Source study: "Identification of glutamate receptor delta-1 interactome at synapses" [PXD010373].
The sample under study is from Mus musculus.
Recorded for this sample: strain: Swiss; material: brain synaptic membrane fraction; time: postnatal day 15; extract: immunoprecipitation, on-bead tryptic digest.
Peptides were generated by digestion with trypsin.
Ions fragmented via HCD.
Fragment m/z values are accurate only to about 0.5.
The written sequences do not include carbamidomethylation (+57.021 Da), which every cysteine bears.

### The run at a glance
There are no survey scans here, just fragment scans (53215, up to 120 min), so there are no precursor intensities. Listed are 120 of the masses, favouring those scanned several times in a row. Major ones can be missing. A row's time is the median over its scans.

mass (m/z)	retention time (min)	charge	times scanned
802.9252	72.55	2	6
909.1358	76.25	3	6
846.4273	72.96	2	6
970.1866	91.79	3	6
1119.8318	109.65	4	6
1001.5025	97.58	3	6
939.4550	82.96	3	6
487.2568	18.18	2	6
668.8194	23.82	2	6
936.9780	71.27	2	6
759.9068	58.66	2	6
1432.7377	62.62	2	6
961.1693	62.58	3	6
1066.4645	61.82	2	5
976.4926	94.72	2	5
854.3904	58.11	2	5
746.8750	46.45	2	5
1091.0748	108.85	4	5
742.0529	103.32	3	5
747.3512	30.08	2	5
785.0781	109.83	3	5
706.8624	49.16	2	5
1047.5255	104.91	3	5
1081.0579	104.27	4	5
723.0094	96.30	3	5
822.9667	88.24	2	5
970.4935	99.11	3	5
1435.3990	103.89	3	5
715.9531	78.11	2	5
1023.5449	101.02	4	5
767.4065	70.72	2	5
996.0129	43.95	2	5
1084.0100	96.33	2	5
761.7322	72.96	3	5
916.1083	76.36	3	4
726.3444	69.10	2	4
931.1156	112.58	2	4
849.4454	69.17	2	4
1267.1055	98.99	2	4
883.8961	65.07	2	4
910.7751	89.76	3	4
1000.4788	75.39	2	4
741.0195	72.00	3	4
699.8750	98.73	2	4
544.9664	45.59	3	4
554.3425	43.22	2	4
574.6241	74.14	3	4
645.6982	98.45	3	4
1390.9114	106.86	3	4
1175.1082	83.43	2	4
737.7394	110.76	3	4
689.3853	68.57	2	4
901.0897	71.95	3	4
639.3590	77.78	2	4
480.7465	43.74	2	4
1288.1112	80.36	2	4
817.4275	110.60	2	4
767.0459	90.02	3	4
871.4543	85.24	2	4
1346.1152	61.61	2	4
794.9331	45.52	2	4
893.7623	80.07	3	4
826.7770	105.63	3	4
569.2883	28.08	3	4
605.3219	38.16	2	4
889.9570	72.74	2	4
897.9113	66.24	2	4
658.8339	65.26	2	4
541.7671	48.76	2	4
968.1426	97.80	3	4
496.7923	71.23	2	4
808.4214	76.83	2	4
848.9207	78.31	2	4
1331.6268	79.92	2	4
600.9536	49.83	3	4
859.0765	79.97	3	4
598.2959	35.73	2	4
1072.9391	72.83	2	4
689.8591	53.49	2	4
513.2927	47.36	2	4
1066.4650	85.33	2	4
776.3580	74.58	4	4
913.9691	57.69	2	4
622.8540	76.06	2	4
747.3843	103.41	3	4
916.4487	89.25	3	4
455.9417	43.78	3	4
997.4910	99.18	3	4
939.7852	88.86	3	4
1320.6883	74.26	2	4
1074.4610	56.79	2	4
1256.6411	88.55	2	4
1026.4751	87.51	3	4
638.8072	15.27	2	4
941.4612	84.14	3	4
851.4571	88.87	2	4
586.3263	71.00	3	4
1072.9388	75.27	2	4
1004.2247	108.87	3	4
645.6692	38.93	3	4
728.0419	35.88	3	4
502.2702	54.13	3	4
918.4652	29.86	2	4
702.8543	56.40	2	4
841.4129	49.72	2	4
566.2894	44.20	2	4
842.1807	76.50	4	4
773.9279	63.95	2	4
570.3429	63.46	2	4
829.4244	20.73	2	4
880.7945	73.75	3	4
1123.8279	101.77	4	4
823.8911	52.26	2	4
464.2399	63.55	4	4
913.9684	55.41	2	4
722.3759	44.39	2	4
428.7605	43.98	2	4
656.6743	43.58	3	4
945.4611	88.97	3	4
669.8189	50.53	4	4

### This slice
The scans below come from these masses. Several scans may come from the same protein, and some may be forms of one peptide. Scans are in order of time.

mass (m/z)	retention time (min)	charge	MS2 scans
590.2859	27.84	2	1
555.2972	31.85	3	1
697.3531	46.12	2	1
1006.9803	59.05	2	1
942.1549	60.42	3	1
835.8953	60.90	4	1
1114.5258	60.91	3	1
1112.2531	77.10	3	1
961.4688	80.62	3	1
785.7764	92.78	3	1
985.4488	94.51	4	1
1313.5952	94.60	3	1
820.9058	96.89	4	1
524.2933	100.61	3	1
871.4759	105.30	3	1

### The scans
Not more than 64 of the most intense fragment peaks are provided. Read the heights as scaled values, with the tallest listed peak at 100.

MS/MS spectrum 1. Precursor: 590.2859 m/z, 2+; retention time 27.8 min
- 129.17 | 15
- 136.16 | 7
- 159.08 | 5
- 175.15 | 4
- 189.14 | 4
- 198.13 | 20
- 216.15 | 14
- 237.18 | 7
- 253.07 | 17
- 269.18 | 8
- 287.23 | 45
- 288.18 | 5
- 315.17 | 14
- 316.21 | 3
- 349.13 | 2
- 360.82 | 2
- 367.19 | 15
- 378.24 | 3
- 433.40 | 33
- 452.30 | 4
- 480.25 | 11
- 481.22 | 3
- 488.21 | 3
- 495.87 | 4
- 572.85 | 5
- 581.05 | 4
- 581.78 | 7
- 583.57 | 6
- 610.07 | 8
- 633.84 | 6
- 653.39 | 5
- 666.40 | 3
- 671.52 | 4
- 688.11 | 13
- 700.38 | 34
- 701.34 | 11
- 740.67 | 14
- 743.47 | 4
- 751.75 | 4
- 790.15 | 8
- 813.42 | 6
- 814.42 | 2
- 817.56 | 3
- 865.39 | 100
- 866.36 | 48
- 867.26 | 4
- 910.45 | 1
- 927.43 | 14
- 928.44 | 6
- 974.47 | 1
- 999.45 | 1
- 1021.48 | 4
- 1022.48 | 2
Assignments:
175.15 y(1)+ +R
865.39 y(7)+
315.17 b(3)+ +QGE
287.23 a(3)+
433.40 y(3)+ or y(7)++
866.36 y(7)+ M+1
Interpretation: QGEATFIEER
Probability: 40%
Alternatives: DHNIPGELER - 10%; anything else - 50%
Source protein: Coiled-coil domain-containing protein 183 (Ccdc183, A2AJB1), if the peptide is right

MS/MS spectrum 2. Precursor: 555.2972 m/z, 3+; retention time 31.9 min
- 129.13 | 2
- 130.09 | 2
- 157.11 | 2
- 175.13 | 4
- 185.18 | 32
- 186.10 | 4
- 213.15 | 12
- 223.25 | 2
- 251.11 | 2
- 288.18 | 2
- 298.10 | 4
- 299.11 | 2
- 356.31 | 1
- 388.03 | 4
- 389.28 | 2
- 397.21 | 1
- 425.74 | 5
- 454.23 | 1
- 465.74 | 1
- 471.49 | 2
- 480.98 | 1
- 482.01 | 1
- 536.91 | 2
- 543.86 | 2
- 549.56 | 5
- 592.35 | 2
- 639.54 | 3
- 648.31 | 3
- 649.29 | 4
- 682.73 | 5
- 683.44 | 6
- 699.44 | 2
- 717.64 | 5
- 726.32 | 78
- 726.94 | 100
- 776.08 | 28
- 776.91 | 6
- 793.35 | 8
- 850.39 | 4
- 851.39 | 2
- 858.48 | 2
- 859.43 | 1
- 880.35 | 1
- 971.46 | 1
Assignments:
175.13 y(1)+ +R
793.35 y(6)+
639.54 y(10)++
682.73 y(11)++ +S
726.32 y(12)++ +S
776.08 y(13)++ +V
213.15 b(2)+ +IV
157.11 y(1)-H2O+
185.18 a(2)+
Interpretation: IVSSNQELIYEGRR
Probability: 99%
Source protein: Serine/threonine-protein kinase TBK1 (Tbk1, Q9WUN2)

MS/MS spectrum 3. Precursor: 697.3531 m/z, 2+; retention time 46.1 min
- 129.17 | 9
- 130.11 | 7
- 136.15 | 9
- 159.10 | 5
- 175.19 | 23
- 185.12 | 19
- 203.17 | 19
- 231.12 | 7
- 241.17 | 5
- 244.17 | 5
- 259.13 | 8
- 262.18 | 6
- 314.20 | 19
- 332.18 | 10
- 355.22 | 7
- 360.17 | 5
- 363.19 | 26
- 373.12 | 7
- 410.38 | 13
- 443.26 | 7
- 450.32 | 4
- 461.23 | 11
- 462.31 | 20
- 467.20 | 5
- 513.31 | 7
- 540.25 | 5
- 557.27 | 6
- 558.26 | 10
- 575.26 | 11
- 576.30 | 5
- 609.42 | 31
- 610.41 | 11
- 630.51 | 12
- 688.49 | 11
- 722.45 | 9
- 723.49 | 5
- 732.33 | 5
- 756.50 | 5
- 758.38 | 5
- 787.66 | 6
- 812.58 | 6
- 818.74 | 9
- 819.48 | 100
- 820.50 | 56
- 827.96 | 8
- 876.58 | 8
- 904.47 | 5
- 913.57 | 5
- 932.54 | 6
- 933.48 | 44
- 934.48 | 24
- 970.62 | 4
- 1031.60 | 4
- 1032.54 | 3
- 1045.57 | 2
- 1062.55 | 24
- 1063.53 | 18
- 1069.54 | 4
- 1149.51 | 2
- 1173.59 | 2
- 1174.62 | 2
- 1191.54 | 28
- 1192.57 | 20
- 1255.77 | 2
Assignments:
175.19 y(1)+ +R
262.18 y(2)+ +S
363.19 y(3)+ +T
462.31 y(4)+ +V
609.42 y(5)+ +F
722.45 y(6)+ +I
819.48 y(7)+ +P
410.38 y(7)++
933.48 y(8)+ +N
467.20 y(8)++
1062.55 y(9)+ +E
1191.54 y(10)+ +E
203.17 b(2)+ +TT
332.18 b(3)+ +E
461.23 b(4)+ +E
575.26 b(5)+ +N
932.54 b(8)+ +PIF
1031.60 b(9)+ +V
244.17 y(2)-H2O+
1045.57 y(9)-NH3+
1173.59 y(10)-H2O+
1174.62 y(10)-NH3+
185.12 b(2)-H2O+
314.20 b(3)-H2O+
443.26 b(4)-H2O+
557.27 b(5)-H2O+
558.26 b(5)-NH3+
904.47 a(8)+
688.49 parent-H2O++
576.30 b(5)+ M+1
610.41 y(5)+ M+1
820.50 y(7)+ M+1
934.48 y(8)+ M+1
1032.54 b(9)+ M+1
1063.53 y(9)+ M+1
1192.57 y(10)+ M+1
Interpretation: TTEENPIFVTSR
Probability: 99%
Source protein: Serine/threonine-protein kinase TBK1 (Tbk1, Q9WUN2)

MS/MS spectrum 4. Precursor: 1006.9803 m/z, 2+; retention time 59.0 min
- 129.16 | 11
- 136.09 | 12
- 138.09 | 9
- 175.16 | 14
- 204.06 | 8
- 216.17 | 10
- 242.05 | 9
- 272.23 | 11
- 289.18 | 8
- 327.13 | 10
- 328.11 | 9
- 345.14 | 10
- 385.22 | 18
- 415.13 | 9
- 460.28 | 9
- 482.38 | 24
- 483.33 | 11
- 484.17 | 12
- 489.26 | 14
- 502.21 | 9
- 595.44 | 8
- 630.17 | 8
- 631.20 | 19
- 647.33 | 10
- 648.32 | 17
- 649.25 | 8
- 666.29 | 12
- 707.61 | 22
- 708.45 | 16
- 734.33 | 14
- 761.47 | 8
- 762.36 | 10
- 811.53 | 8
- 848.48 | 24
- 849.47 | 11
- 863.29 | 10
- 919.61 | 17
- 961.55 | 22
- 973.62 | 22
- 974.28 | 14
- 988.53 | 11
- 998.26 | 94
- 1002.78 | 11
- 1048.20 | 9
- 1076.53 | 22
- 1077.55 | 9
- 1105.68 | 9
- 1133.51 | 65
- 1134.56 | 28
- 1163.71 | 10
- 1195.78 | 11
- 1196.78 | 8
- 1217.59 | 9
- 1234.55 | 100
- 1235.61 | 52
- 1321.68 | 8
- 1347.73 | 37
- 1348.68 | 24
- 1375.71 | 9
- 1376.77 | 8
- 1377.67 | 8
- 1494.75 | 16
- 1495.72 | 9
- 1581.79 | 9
Assignments:
175.16 y(1)+ +R
289.18 y(2)+ +N
489.26 y(4)+ +SL
647.33 y(6)+ +SA
734.33 y(7)+ +S
848.48 y(8)+ +N
961.55 y(9)+ +I
1076.53 y(10)+ +D
1133.51 y(11)+ +G
1234.55 y(12)+ +T
1347.73 y(13)+ +I
1494.75 y(14)+ +F
1581.79 y(15)+ +S
216.17 b(2)+ +QS
345.14 b(3)+ +E
666.29 b(6)+ +SSF
385.22 y(3)-NH3+
1217.59 y(12)-NH3+
327.13 b(3)-H2O+
415.13 b(4)-NH3+
502.21 b(5)-NH3+
648.32 b(6)-H2O+
761.47 b(7)-H2O+
762.36 b(7)-NH3+
863.29 b(8)-NH3+
998.26 parent-H2O++
849.47 y(8)+ M+1
1077.55 y(10)+ M+1
1134.56 y(11)+ M+1
1235.61 y(12)+ M+1
1348.68 y(13)+ M+1
1495.72 y(14)+ M+1
Interpretation: QSESSFITGDINSSASLNR
Probability: 99%
Source protein: Adhesion G protein-coupled receptor L3 (Adgrl3, Q80TS3)

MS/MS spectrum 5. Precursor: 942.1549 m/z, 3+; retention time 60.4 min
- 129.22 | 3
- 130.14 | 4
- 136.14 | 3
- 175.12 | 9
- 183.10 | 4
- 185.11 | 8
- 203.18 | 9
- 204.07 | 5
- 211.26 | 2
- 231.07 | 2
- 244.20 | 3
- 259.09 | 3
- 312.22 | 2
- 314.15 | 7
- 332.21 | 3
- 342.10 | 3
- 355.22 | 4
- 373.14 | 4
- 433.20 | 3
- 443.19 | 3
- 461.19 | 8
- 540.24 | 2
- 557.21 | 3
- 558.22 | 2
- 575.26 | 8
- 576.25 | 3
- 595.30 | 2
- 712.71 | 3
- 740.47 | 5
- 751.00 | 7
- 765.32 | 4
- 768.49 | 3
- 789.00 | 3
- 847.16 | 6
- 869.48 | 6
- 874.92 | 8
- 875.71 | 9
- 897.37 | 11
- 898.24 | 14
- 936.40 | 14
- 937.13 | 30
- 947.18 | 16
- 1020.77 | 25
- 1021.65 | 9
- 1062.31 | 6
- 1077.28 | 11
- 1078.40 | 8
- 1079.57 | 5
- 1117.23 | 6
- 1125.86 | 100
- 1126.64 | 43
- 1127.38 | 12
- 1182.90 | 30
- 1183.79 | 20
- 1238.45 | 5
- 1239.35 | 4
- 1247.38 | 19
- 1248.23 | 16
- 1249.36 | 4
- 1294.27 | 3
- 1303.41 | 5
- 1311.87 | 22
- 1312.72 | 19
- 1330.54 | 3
Against scan 3, the neutral mass is about 1430.75 Da heavier. The peaks in common include that scan's b(2)+, b(3)+, b(4)+ and b(5)+. Shifted by that mass, divided by the ion's charge: scan 3's y(7)++ to 1125.86 (y(19)++ here), y(8)++ to 1182.90 (y(20)++ here).
Assignments:
595.30 y(4)+
765.32 y(6)+ +GL
847.16 y(14)++
897.37 y(15)++ +T
947.18 y(16)++ +V
1020.77 y(17)++ +F
1077.28 y(18)++ +I
1125.86 y(19)++ +P
1182.90 y(20)++ +N
1247.38 y(21)++ +E
1311.87 y(22)++ +E
874.92 y(22)+++
203.18 b(2)+ +TT
332.21 b(3)+ +E
461.19 b(4)+ +E
575.26 b(5)+ +N
129.22 y(1)-H2O+
130.14 y(1)-NH3+
259.09 y(2)-NH3+
185.11 b(2)-H2O+
314.15 b(3)-H2O+
443.19 b(4)-H2O+
557.21 b(5)-H2O+
175.12 a(2)+
936.40 parent-H2O+++
136.14 imm. Y
576.25 b(5)+ M+1
Interpretation: TTEENPIFVTSREQLNTVGLRYEK
Probability: 99%
Source protein: Serine/threonine-protein kinase TBK1 (Tbk1, Q9WUN2)

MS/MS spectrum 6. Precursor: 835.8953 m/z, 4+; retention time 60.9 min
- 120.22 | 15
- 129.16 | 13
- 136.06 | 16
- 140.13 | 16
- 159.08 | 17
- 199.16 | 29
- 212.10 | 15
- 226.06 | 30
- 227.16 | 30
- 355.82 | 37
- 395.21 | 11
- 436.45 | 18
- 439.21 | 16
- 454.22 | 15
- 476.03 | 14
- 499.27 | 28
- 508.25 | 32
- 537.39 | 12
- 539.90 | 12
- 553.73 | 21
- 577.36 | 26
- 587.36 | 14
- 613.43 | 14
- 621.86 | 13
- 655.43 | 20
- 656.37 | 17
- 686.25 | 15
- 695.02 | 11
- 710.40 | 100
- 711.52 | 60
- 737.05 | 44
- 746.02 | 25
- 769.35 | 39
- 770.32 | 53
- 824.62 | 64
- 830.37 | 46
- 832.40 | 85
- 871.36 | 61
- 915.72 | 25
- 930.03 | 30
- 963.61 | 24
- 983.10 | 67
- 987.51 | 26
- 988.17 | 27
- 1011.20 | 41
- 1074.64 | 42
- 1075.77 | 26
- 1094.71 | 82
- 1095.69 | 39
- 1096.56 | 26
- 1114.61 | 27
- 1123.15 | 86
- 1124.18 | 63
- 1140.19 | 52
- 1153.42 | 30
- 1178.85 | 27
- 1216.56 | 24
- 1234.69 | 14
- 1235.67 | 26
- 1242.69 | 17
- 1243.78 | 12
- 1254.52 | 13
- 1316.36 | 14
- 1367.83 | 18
Assignments:
499.27 y(4)+
613.43 y(5)+ +N
710.40 y(6)+ +P
355.82 y(6)++
830.37 y(15)++
553.73 y(15)+++
915.72 y(17)++ +NG
1094.71 y(20)++ +PNF
1123.15 y(21)++ +G
1235.67 y(23)++ +PQ
983.10 y(27)+++
395.21 b(3)+ +HEQ
508.25 b(4)+ +I
655.43 b(5)+ +F
770.32 b(6)+ +D
871.36 b(7)+ +T
436.45 b(7)++
1153.42 b(10)+ +PQG
577.36 b(10)++
987.51 b(18)++
1242.69 b(23)++
1316.36 b(24)++ +F
711.52 y(6)+ M+1
Interpretation: HEQIFDTPQGPNFNGPHGPGNQNFPNPINR
Probability: 90%
Source protein: Pre-mRNA cleavage complex 2 protein Pcf11 (Pcf11, G3X9Z4)

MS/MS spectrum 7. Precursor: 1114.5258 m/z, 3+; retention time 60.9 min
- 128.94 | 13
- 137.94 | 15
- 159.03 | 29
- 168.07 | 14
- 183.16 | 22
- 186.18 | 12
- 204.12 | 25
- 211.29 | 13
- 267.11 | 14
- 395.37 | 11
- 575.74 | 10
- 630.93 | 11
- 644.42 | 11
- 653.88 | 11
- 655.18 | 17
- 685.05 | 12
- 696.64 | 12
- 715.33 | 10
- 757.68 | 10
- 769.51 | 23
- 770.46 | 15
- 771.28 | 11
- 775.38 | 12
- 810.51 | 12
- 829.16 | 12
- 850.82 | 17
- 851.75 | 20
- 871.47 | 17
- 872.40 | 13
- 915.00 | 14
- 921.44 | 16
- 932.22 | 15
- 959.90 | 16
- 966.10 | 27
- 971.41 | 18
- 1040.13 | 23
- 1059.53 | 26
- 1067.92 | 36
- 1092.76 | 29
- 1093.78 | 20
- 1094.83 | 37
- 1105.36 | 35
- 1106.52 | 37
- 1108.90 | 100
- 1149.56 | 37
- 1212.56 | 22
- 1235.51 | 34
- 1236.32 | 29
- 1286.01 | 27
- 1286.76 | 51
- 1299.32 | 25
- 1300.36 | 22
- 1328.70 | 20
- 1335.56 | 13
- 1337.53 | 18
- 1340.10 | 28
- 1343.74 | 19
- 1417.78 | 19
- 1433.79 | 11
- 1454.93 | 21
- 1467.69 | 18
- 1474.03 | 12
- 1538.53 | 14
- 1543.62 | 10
Assignments: none made
Interpretation: no peptide assigned

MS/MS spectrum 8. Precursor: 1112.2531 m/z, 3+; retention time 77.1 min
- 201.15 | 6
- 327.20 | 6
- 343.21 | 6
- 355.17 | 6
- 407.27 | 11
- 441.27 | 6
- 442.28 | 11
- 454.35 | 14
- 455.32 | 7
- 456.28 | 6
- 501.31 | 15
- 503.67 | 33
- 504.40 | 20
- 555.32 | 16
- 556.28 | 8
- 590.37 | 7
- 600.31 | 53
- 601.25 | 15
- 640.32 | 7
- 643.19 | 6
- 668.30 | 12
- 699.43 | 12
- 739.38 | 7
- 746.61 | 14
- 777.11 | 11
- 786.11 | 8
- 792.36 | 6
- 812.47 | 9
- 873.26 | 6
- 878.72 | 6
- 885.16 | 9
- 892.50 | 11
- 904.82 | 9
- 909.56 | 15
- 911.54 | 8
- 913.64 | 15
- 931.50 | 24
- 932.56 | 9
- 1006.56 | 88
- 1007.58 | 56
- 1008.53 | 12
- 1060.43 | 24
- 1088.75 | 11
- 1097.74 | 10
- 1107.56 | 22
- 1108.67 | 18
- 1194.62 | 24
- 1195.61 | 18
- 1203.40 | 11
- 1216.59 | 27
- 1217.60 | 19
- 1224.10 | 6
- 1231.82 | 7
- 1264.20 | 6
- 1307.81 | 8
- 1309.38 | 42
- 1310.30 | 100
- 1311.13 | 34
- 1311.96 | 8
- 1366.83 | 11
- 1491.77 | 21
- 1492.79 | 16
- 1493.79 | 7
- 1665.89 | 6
Assignments:
600.31 y(5)+
699.43 y(6)+ +V
812.47 y(7)+ +I
909.56 y(8)+ +P
1006.56 y(9)+ +P
1107.56 y(10)+ +T
1194.62 y(11)+ +S
1307.81 y(12)+ +I
1491.77 y(14)+ +PS
746.61 y(14)++
1665.89 y(16)+ +SS
1060.43 y(21)++
590.37 b(5)+
931.50 b(8)+ +PDE
1216.59 b(11)+ +PST
786.11 b(15)++
892.50 y(8)-NH3+
913.64 b(18)-H2O++
503.67 y(9)++ or y(4)+
601.25 y(5)+ M+1
1007.58 y(9)+ M+1
1108.67 y(10)+ M+1
1195.61 y(11)+ M+1
1217.60 b(11)+ M+1
1492.79 y(14)+ M+1
Interpretation: FLNKSPDEPSTPGTVVSSPSISTPPIVPDIQK
Probability: 99%
Source protein: Pre-mRNA cleavage complex 2 protein Pcf11 (Pcf11, G3X9Z4)

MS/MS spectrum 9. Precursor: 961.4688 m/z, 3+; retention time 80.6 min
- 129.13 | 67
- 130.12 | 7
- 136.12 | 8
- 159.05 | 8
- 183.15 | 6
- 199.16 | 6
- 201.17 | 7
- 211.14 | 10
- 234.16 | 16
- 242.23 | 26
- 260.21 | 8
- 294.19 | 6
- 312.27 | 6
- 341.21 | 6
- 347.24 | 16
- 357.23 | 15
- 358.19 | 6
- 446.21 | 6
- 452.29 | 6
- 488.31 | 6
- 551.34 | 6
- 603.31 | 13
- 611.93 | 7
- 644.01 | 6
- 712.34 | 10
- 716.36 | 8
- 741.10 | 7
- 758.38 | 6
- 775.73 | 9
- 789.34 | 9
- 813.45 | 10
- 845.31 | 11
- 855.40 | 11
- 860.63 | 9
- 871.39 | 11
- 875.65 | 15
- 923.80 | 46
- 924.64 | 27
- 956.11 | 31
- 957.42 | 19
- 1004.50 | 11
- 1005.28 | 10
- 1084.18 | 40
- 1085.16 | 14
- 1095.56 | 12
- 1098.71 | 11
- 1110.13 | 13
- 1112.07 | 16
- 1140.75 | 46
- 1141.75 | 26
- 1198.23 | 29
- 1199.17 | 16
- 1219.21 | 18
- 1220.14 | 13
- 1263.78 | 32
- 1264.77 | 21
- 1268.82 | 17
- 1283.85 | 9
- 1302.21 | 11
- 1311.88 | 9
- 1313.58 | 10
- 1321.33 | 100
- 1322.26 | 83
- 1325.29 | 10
Assignments:
234.16 y(2)+ +SK
347.24 y(3)+ +L
446.21 y(4)+ +V
1004.50 y(8)+
789.34 y(13)++
845.31 y(14)++ +I
1084.18 y(18)++
1140.75 y(19)++ +L
1198.23 y(20)++ +D
1263.78 y(21)++ +M
1321.33 y(22)++ +D
923.80 y(23)+++ +K
242.23 b(2)+ +LK
357.23 b(3)+ +D
488.31 b(4)+ +M
603.31 b(5)+ +D
716.36 b(6)+ +L
1219.21 b(20)++
813.45 b(20)+++
1268.82 b(21)++ +V
1325.29 b(22)++ +L
129.13 y(1)-H2O+
136.12 imm. Y
159.05 imm. W
Interpretation: LKDMDLSQYVIRGDDEEWNEVLSK
Probability: 99%
Source protein: RNA cytidine acetyltransferase (Nat10, Q8K224)

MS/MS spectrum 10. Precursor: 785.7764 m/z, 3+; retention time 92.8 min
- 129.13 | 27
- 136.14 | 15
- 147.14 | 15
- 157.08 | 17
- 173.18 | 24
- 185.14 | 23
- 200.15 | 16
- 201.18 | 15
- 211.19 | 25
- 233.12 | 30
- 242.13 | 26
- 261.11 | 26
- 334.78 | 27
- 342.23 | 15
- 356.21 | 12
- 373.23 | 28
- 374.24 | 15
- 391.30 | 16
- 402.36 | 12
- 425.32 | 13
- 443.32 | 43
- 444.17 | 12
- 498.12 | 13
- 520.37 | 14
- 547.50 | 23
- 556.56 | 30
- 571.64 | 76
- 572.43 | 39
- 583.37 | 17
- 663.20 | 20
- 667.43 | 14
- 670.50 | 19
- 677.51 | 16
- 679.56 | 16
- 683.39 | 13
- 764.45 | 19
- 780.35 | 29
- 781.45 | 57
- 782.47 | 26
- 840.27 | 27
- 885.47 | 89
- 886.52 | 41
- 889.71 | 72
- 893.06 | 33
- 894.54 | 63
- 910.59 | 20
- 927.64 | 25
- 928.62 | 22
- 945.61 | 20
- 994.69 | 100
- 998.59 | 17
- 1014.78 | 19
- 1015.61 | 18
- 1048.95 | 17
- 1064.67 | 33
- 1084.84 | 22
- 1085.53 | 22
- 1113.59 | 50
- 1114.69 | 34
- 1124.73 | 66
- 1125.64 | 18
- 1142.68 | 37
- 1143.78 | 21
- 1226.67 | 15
Assignments:
147.14 y(1)+ +K
402.36 y(4)+ +VVG
885.47 y(9)+
443.32 y(9)++
998.59 y(10)+ +L
1113.59 y(11)+ +D
1226.67 y(12)+ +I
894.54 y(17)++
356.21 b(3)+ +QKV
667.43 b(6)+ +PDV
780.35 b(7)+ +L
927.64 b(8)+ +F
679.56 b(12)++
129.13 y(1)-H2O+ or b(2)++
670.50 b(12)-H2O++ or y(7)-NH3+
886.52 y(9)+ M+1
1114.69 y(11)+ M+1
Interpretation: QKVPDVLFTTIDLPTDAVVVGK
Probability: 99%
Source protein: C2 domain-containing protein 5 (C2cd5, Q7TPS5)

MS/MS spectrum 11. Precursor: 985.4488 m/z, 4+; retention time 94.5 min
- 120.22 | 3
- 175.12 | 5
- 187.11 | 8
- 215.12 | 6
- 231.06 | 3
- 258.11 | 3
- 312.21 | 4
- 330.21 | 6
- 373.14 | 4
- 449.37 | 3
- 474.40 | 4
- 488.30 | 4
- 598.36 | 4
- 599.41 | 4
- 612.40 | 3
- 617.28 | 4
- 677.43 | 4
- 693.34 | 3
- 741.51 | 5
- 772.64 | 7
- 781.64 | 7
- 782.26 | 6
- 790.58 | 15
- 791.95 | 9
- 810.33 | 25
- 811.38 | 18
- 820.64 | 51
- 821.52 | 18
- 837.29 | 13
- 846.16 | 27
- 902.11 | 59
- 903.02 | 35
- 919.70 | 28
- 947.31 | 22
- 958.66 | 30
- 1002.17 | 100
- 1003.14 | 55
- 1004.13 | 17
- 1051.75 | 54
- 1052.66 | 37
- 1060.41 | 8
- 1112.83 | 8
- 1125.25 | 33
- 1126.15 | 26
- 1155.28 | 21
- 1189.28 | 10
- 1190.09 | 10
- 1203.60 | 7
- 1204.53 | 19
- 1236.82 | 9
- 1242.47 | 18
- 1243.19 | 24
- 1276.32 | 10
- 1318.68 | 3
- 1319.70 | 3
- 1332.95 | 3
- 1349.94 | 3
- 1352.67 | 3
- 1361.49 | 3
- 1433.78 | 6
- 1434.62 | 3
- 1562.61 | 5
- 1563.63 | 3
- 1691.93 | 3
Assignments:
175.12 y(1)+ +R
598.36 y(4)+ +MYE
810.33 y(6)+ +PD
947.31 y(7)+ +H
474.40 y(7)++
1060.41 y(8)+ +L
612.40 y(9)++ +Y
1352.67 y(10)+ +E
741.51 y(11)++ +E
791.95 y(12)++ +T
820.64 y(13)++ +G
902.11 y(14)++ +Y
958.66 y(15)++ +L
1002.17 y(16)++ +S
1051.75 y(17)++ +V
1125.25 y(18)++ +F
1189.28 y(19)++ +Q
1155.28 y(29)+++
1242.47 y(31)+++ +DF
1276.32 y(32)+++ +T
215.12 b(2)+ +LT
330.21 b(3)+ +D
1203.60 b(11)+
1318.68 b(12)+ +D
1433.78 b(13)+ +D
1562.61 b(14)+ +E
846.16 b(15)++ +Q
919.70 b(16)++ +F
312.21 b(3)-H2O+
187.11 a(2)+
120.22 imm. F
1434.62 b(13)+ M+1
1563.63 b(14)+ M+1
Interpretation: LTDFGAARELEDDEQFVSLYGTEEYLHPDMYER
Probability: 99%
Source protein: Serine/threonine-protein kinase TBK1 (Tbk1, Q9WUN2)

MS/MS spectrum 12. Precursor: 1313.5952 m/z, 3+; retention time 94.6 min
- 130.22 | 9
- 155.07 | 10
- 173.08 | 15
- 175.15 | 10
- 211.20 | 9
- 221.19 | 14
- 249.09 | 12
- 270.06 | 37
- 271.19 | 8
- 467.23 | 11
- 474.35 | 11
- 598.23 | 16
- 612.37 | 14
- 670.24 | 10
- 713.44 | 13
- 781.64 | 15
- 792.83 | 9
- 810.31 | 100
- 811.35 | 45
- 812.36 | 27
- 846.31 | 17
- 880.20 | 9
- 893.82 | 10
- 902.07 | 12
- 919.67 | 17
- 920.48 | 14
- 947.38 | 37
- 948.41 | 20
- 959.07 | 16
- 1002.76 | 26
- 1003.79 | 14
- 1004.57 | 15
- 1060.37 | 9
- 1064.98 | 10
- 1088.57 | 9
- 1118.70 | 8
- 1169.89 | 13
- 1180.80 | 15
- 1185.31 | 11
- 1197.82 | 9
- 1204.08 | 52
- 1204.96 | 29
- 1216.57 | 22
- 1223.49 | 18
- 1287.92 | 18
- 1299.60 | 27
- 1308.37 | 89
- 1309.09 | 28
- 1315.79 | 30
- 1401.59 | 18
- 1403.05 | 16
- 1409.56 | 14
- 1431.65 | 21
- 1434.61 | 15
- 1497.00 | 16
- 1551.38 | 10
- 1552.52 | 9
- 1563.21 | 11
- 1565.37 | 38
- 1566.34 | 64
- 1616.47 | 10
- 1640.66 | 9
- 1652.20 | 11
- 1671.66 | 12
The same neutral mass as scan 11, in a different charge state and at about the same time. The peaks in common include scan 11's y(1)+, y(4)+, y(6)+, y(7)+, y(7)++, y(8)+, y(9)++ and y(14)++.
Assignments:
175.15 y(1)+ +R
467.23 y(3)+ +YE
598.23 y(4)+ +M
810.31 y(6)+ +PD
947.38 y(7)+ +H
474.35 y(7)++
1060.37 y(8)+ +L
1223.49 y(9)+ +Y
612.37 y(9)++
902.07 y(14)++
1088.57 y(26)+++
1204.08 y(30)+++
846.31 b(15)++
919.67 b(16)++ +F
1497.00 b(26)++
1565.37 b(27)++ +H
1671.66 b(29)++ +PD
811.35 y(6)+ M+1
948.41 y(7)+ M+1
Interpretation: LTDFGAARELEDDEQFVSLYGTEEYLHPDMYER
Probability: 90%
Source protein: Serine/threonine-protein kinase TBK1 (Tbk1, Q9WUN2)

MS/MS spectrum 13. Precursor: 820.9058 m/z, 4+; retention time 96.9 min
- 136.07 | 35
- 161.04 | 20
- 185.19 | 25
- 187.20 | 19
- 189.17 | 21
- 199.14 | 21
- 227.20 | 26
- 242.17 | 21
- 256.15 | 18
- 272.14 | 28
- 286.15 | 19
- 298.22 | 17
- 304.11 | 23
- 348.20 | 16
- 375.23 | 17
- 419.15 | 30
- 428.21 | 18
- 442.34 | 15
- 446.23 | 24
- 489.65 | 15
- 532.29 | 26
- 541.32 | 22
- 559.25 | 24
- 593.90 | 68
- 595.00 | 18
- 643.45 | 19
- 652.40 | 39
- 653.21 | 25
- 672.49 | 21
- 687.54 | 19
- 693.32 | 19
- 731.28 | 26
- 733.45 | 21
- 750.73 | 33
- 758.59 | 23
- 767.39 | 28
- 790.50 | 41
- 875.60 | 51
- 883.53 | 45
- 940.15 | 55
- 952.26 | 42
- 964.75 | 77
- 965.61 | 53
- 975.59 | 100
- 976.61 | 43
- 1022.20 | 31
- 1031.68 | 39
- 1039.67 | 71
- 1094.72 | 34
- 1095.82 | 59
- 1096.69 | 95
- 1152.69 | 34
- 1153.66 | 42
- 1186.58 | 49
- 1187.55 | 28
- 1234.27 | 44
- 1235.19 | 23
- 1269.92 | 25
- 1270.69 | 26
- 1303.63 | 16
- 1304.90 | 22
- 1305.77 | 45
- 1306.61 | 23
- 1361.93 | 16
Assignments:
541.32 y(5)+
767.39 y(7)+ +PE
1186.58 y(11)+
593.90 y(11)++
790.50 y(14)++ +DYD
875.60 y(16)++ +IG
940.15 y(17)++ +E
975.59 y(18)++ +A
1039.67 y(19)++ +Q
1095.82 y(20)++ +L
731.28 y(20)+++
1152.69 y(21)++ +I
1234.27 y(22)++ +Y
1269.92 y(23)++ +A
1031.68 y(29)+++
189.17 b(2)+ +TS
304.11 b(3)+ +D
375.23 b(4)+ +A
446.23 b(5)+ +A
559.25 b(6)+ +L
672.49 b(7)+ +L
1096.69 b(21)++
286.15 b(3)-H2O+
428.21 b(5)-H2O+
1303.63 a(13)+
161.04 a(2)+ or y(3)++
1361.93 y(25)++ or b(26)-H2O++
136.07 imm. Y
1187.55 y(11)+ M+1
Interpretation: TSDAALLAAYILQAEIGDYDPGKHPEGYSSK
Probability: 99%
Source protein: FERM domain-containing protein 5 (Frmd5, Q6P5H6)

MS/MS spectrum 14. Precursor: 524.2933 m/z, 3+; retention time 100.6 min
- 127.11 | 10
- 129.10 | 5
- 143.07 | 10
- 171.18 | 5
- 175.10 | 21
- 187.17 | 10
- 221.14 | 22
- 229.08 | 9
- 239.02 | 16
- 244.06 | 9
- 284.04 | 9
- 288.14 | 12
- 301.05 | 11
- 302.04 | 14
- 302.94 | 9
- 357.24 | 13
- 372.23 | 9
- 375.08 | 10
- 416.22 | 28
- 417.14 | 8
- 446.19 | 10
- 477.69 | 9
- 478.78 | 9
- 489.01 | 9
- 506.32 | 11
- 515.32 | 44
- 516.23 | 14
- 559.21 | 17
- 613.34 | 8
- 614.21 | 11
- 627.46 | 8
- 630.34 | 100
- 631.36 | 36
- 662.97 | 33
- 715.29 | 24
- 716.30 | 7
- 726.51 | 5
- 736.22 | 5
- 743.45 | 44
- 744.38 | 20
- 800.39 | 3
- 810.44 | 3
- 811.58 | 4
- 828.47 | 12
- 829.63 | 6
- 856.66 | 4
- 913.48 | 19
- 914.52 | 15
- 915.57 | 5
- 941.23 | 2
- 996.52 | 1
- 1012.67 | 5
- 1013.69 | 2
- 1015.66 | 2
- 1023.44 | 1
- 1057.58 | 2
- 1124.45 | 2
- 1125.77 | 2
Assignments:
175.10 y(1)+ +R
288.14 y(2)+ +L
416.22 y(3)+ +Q
515.32 y(4)+ +V
630.34 y(5)+ +D
743.45 y(6)+ +L
372.23 y(6)++
856.66 y(7)+ +L
913.48 y(8)+ +G
1012.67 y(9)+ +V
1125.77 y(10)+ +L
627.46 y(11)++ +Q
446.19 b(4)+
559.21 b(5)+ +L
715.29 b(7)+ +VG
828.47 b(8)+ +L
613.34 y(5)-NH3+
726.51 y(6)-NH3+
810.44 b(8)-H2O+
417.14 y(3)+ M+1
516.23 y(4)+ M+1
631.36 y(5)+ M+1
716.30 b(7)+ M+1
744.38 y(6)+ M+1
829.63 b(8)+ M+1
1013.69 y(9)+ M+1
Interpretation: AMDQLVGLLDVQLR
Probability: 99%
Source protein: Adhesion G protein-coupled receptor L3 (Adgrl3, Q80TS3)

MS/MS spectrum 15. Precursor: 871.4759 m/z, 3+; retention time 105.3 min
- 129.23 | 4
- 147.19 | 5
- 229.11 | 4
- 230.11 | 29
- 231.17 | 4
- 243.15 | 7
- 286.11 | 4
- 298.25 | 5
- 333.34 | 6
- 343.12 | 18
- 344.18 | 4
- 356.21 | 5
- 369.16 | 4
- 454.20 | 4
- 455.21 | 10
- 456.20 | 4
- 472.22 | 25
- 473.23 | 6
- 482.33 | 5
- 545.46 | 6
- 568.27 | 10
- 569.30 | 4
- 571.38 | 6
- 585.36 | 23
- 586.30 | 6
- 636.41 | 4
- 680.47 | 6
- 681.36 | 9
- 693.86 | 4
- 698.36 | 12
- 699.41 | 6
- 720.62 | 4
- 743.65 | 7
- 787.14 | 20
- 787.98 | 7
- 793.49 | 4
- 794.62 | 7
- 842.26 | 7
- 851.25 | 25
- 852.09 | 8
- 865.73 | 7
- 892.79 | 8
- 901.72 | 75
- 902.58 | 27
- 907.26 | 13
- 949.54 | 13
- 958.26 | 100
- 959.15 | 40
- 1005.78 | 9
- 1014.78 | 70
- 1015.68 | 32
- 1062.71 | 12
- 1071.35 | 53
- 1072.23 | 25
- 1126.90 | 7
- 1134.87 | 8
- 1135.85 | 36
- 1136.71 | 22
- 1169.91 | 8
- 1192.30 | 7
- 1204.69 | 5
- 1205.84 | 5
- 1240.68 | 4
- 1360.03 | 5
Assignments:
147.19 y(1)+ +K
333.34 y(3)+ +SV
545.46 y(5)+ +LV
636.41 y(12)++
693.86 y(13)++ +D
743.65 y(14)++ +V
787.14 y(15)++ +S
851.25 y(16)++ +Q
901.72 y(17)++ +T
958.26 y(18)++ +L
1014.78 y(19)++ +I
1071.35 y(20)++ +L
1135.85 y(21)++ +E
1192.30 y(22)++ +L
230.11 b(2)+ +DN
343.12 b(3)+ +L
472.22 b(4)+ +E
585.36 b(5)+ +L
698.36 b(6)+ +I
229.11 y(2)-NH3+
1005.78 y(19)-H2O++
454.20 b(4)-H2O+
455.21 b(4)-NH3+
568.27 b(5)-NH3+
680.47 b(6)-H2O+
681.36 b(6)-NH3+
793.49 b(7)-H2O+
473.23 b(4)+ M+1
569.30 b(5)-NH3+ M+1
586.30 b(5)+ M+1
Interpretation: DNLELILTQSVDEIGVRGDLVSVK
Probability: 99%
Source protein: Large ribosomal subunit protein bL9m (Mrpl9, Q99N94)

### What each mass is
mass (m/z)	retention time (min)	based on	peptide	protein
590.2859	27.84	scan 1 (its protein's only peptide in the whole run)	QGEATFIEER (only a guess)	Ccdc183, if the peptide is right (rests on one peptide)
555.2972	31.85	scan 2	IVSSNQELIYEGRR	Tbk1
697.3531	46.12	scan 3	TTEENPIFVTSR	Tbk1
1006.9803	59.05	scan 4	QSESSFITGDINSSASLNR	Adgrl3
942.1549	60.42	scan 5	TTEENPIFVTSREQLNTVGLRYEK	Tbk1
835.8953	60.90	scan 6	HEQIFDTPQGPNFNGPHGPGNQNFPNPINR	Pcf11
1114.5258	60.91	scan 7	unknown	-
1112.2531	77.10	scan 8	FLNKSPDEPSTPGTVVSSPSISTPPIVPDIQK	Pcf11
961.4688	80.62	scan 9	LKDMDLSQYVIRGDDEEWNEVLSK	Nat10
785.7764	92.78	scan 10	QKVPDVLFTTIDLPTDAVVVGK	C2cd5
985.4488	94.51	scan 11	LTDFGAARELEDDEQFVSLYGTEEYLHPDMYER	Tbk1
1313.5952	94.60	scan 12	LTDFGAARELEDDEQFVSLYGTEEYLHPDMYER	Tbk1
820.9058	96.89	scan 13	TSDAALLAAYILQAEIGDYDPGKHPEGYSSK	Frmd5
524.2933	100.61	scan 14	AMDQLVGLLDVQLR	Adgrl3
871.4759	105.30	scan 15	DNLELILTQSVDEIGVRGDLVSVK	Mrpl9

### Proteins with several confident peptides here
- Scans 2, 3, 5, 11 and 12: 4 peptides of Serine/threonine-protein kinase TBK1 (Tbk1, Q9WUN2). These scans cover residues 155-187, 345-358 and 373-396 of its 729 residues.
- Scans 4 and 14: 2 peptides of Adhesion G protein-coupled receptor L3 (Adgrl3, Q80TS3). These scans cover residues 662-675 and 1253-1271 of its 1537 residues.
- Scans 6 and 8: 2 peptides of Pre-mRNA cleavage complex 2 protein Pcf11 (Pcf11, G3X9Z4). These scans cover residues 165-196 and 1152-1181 of its 1553 residues.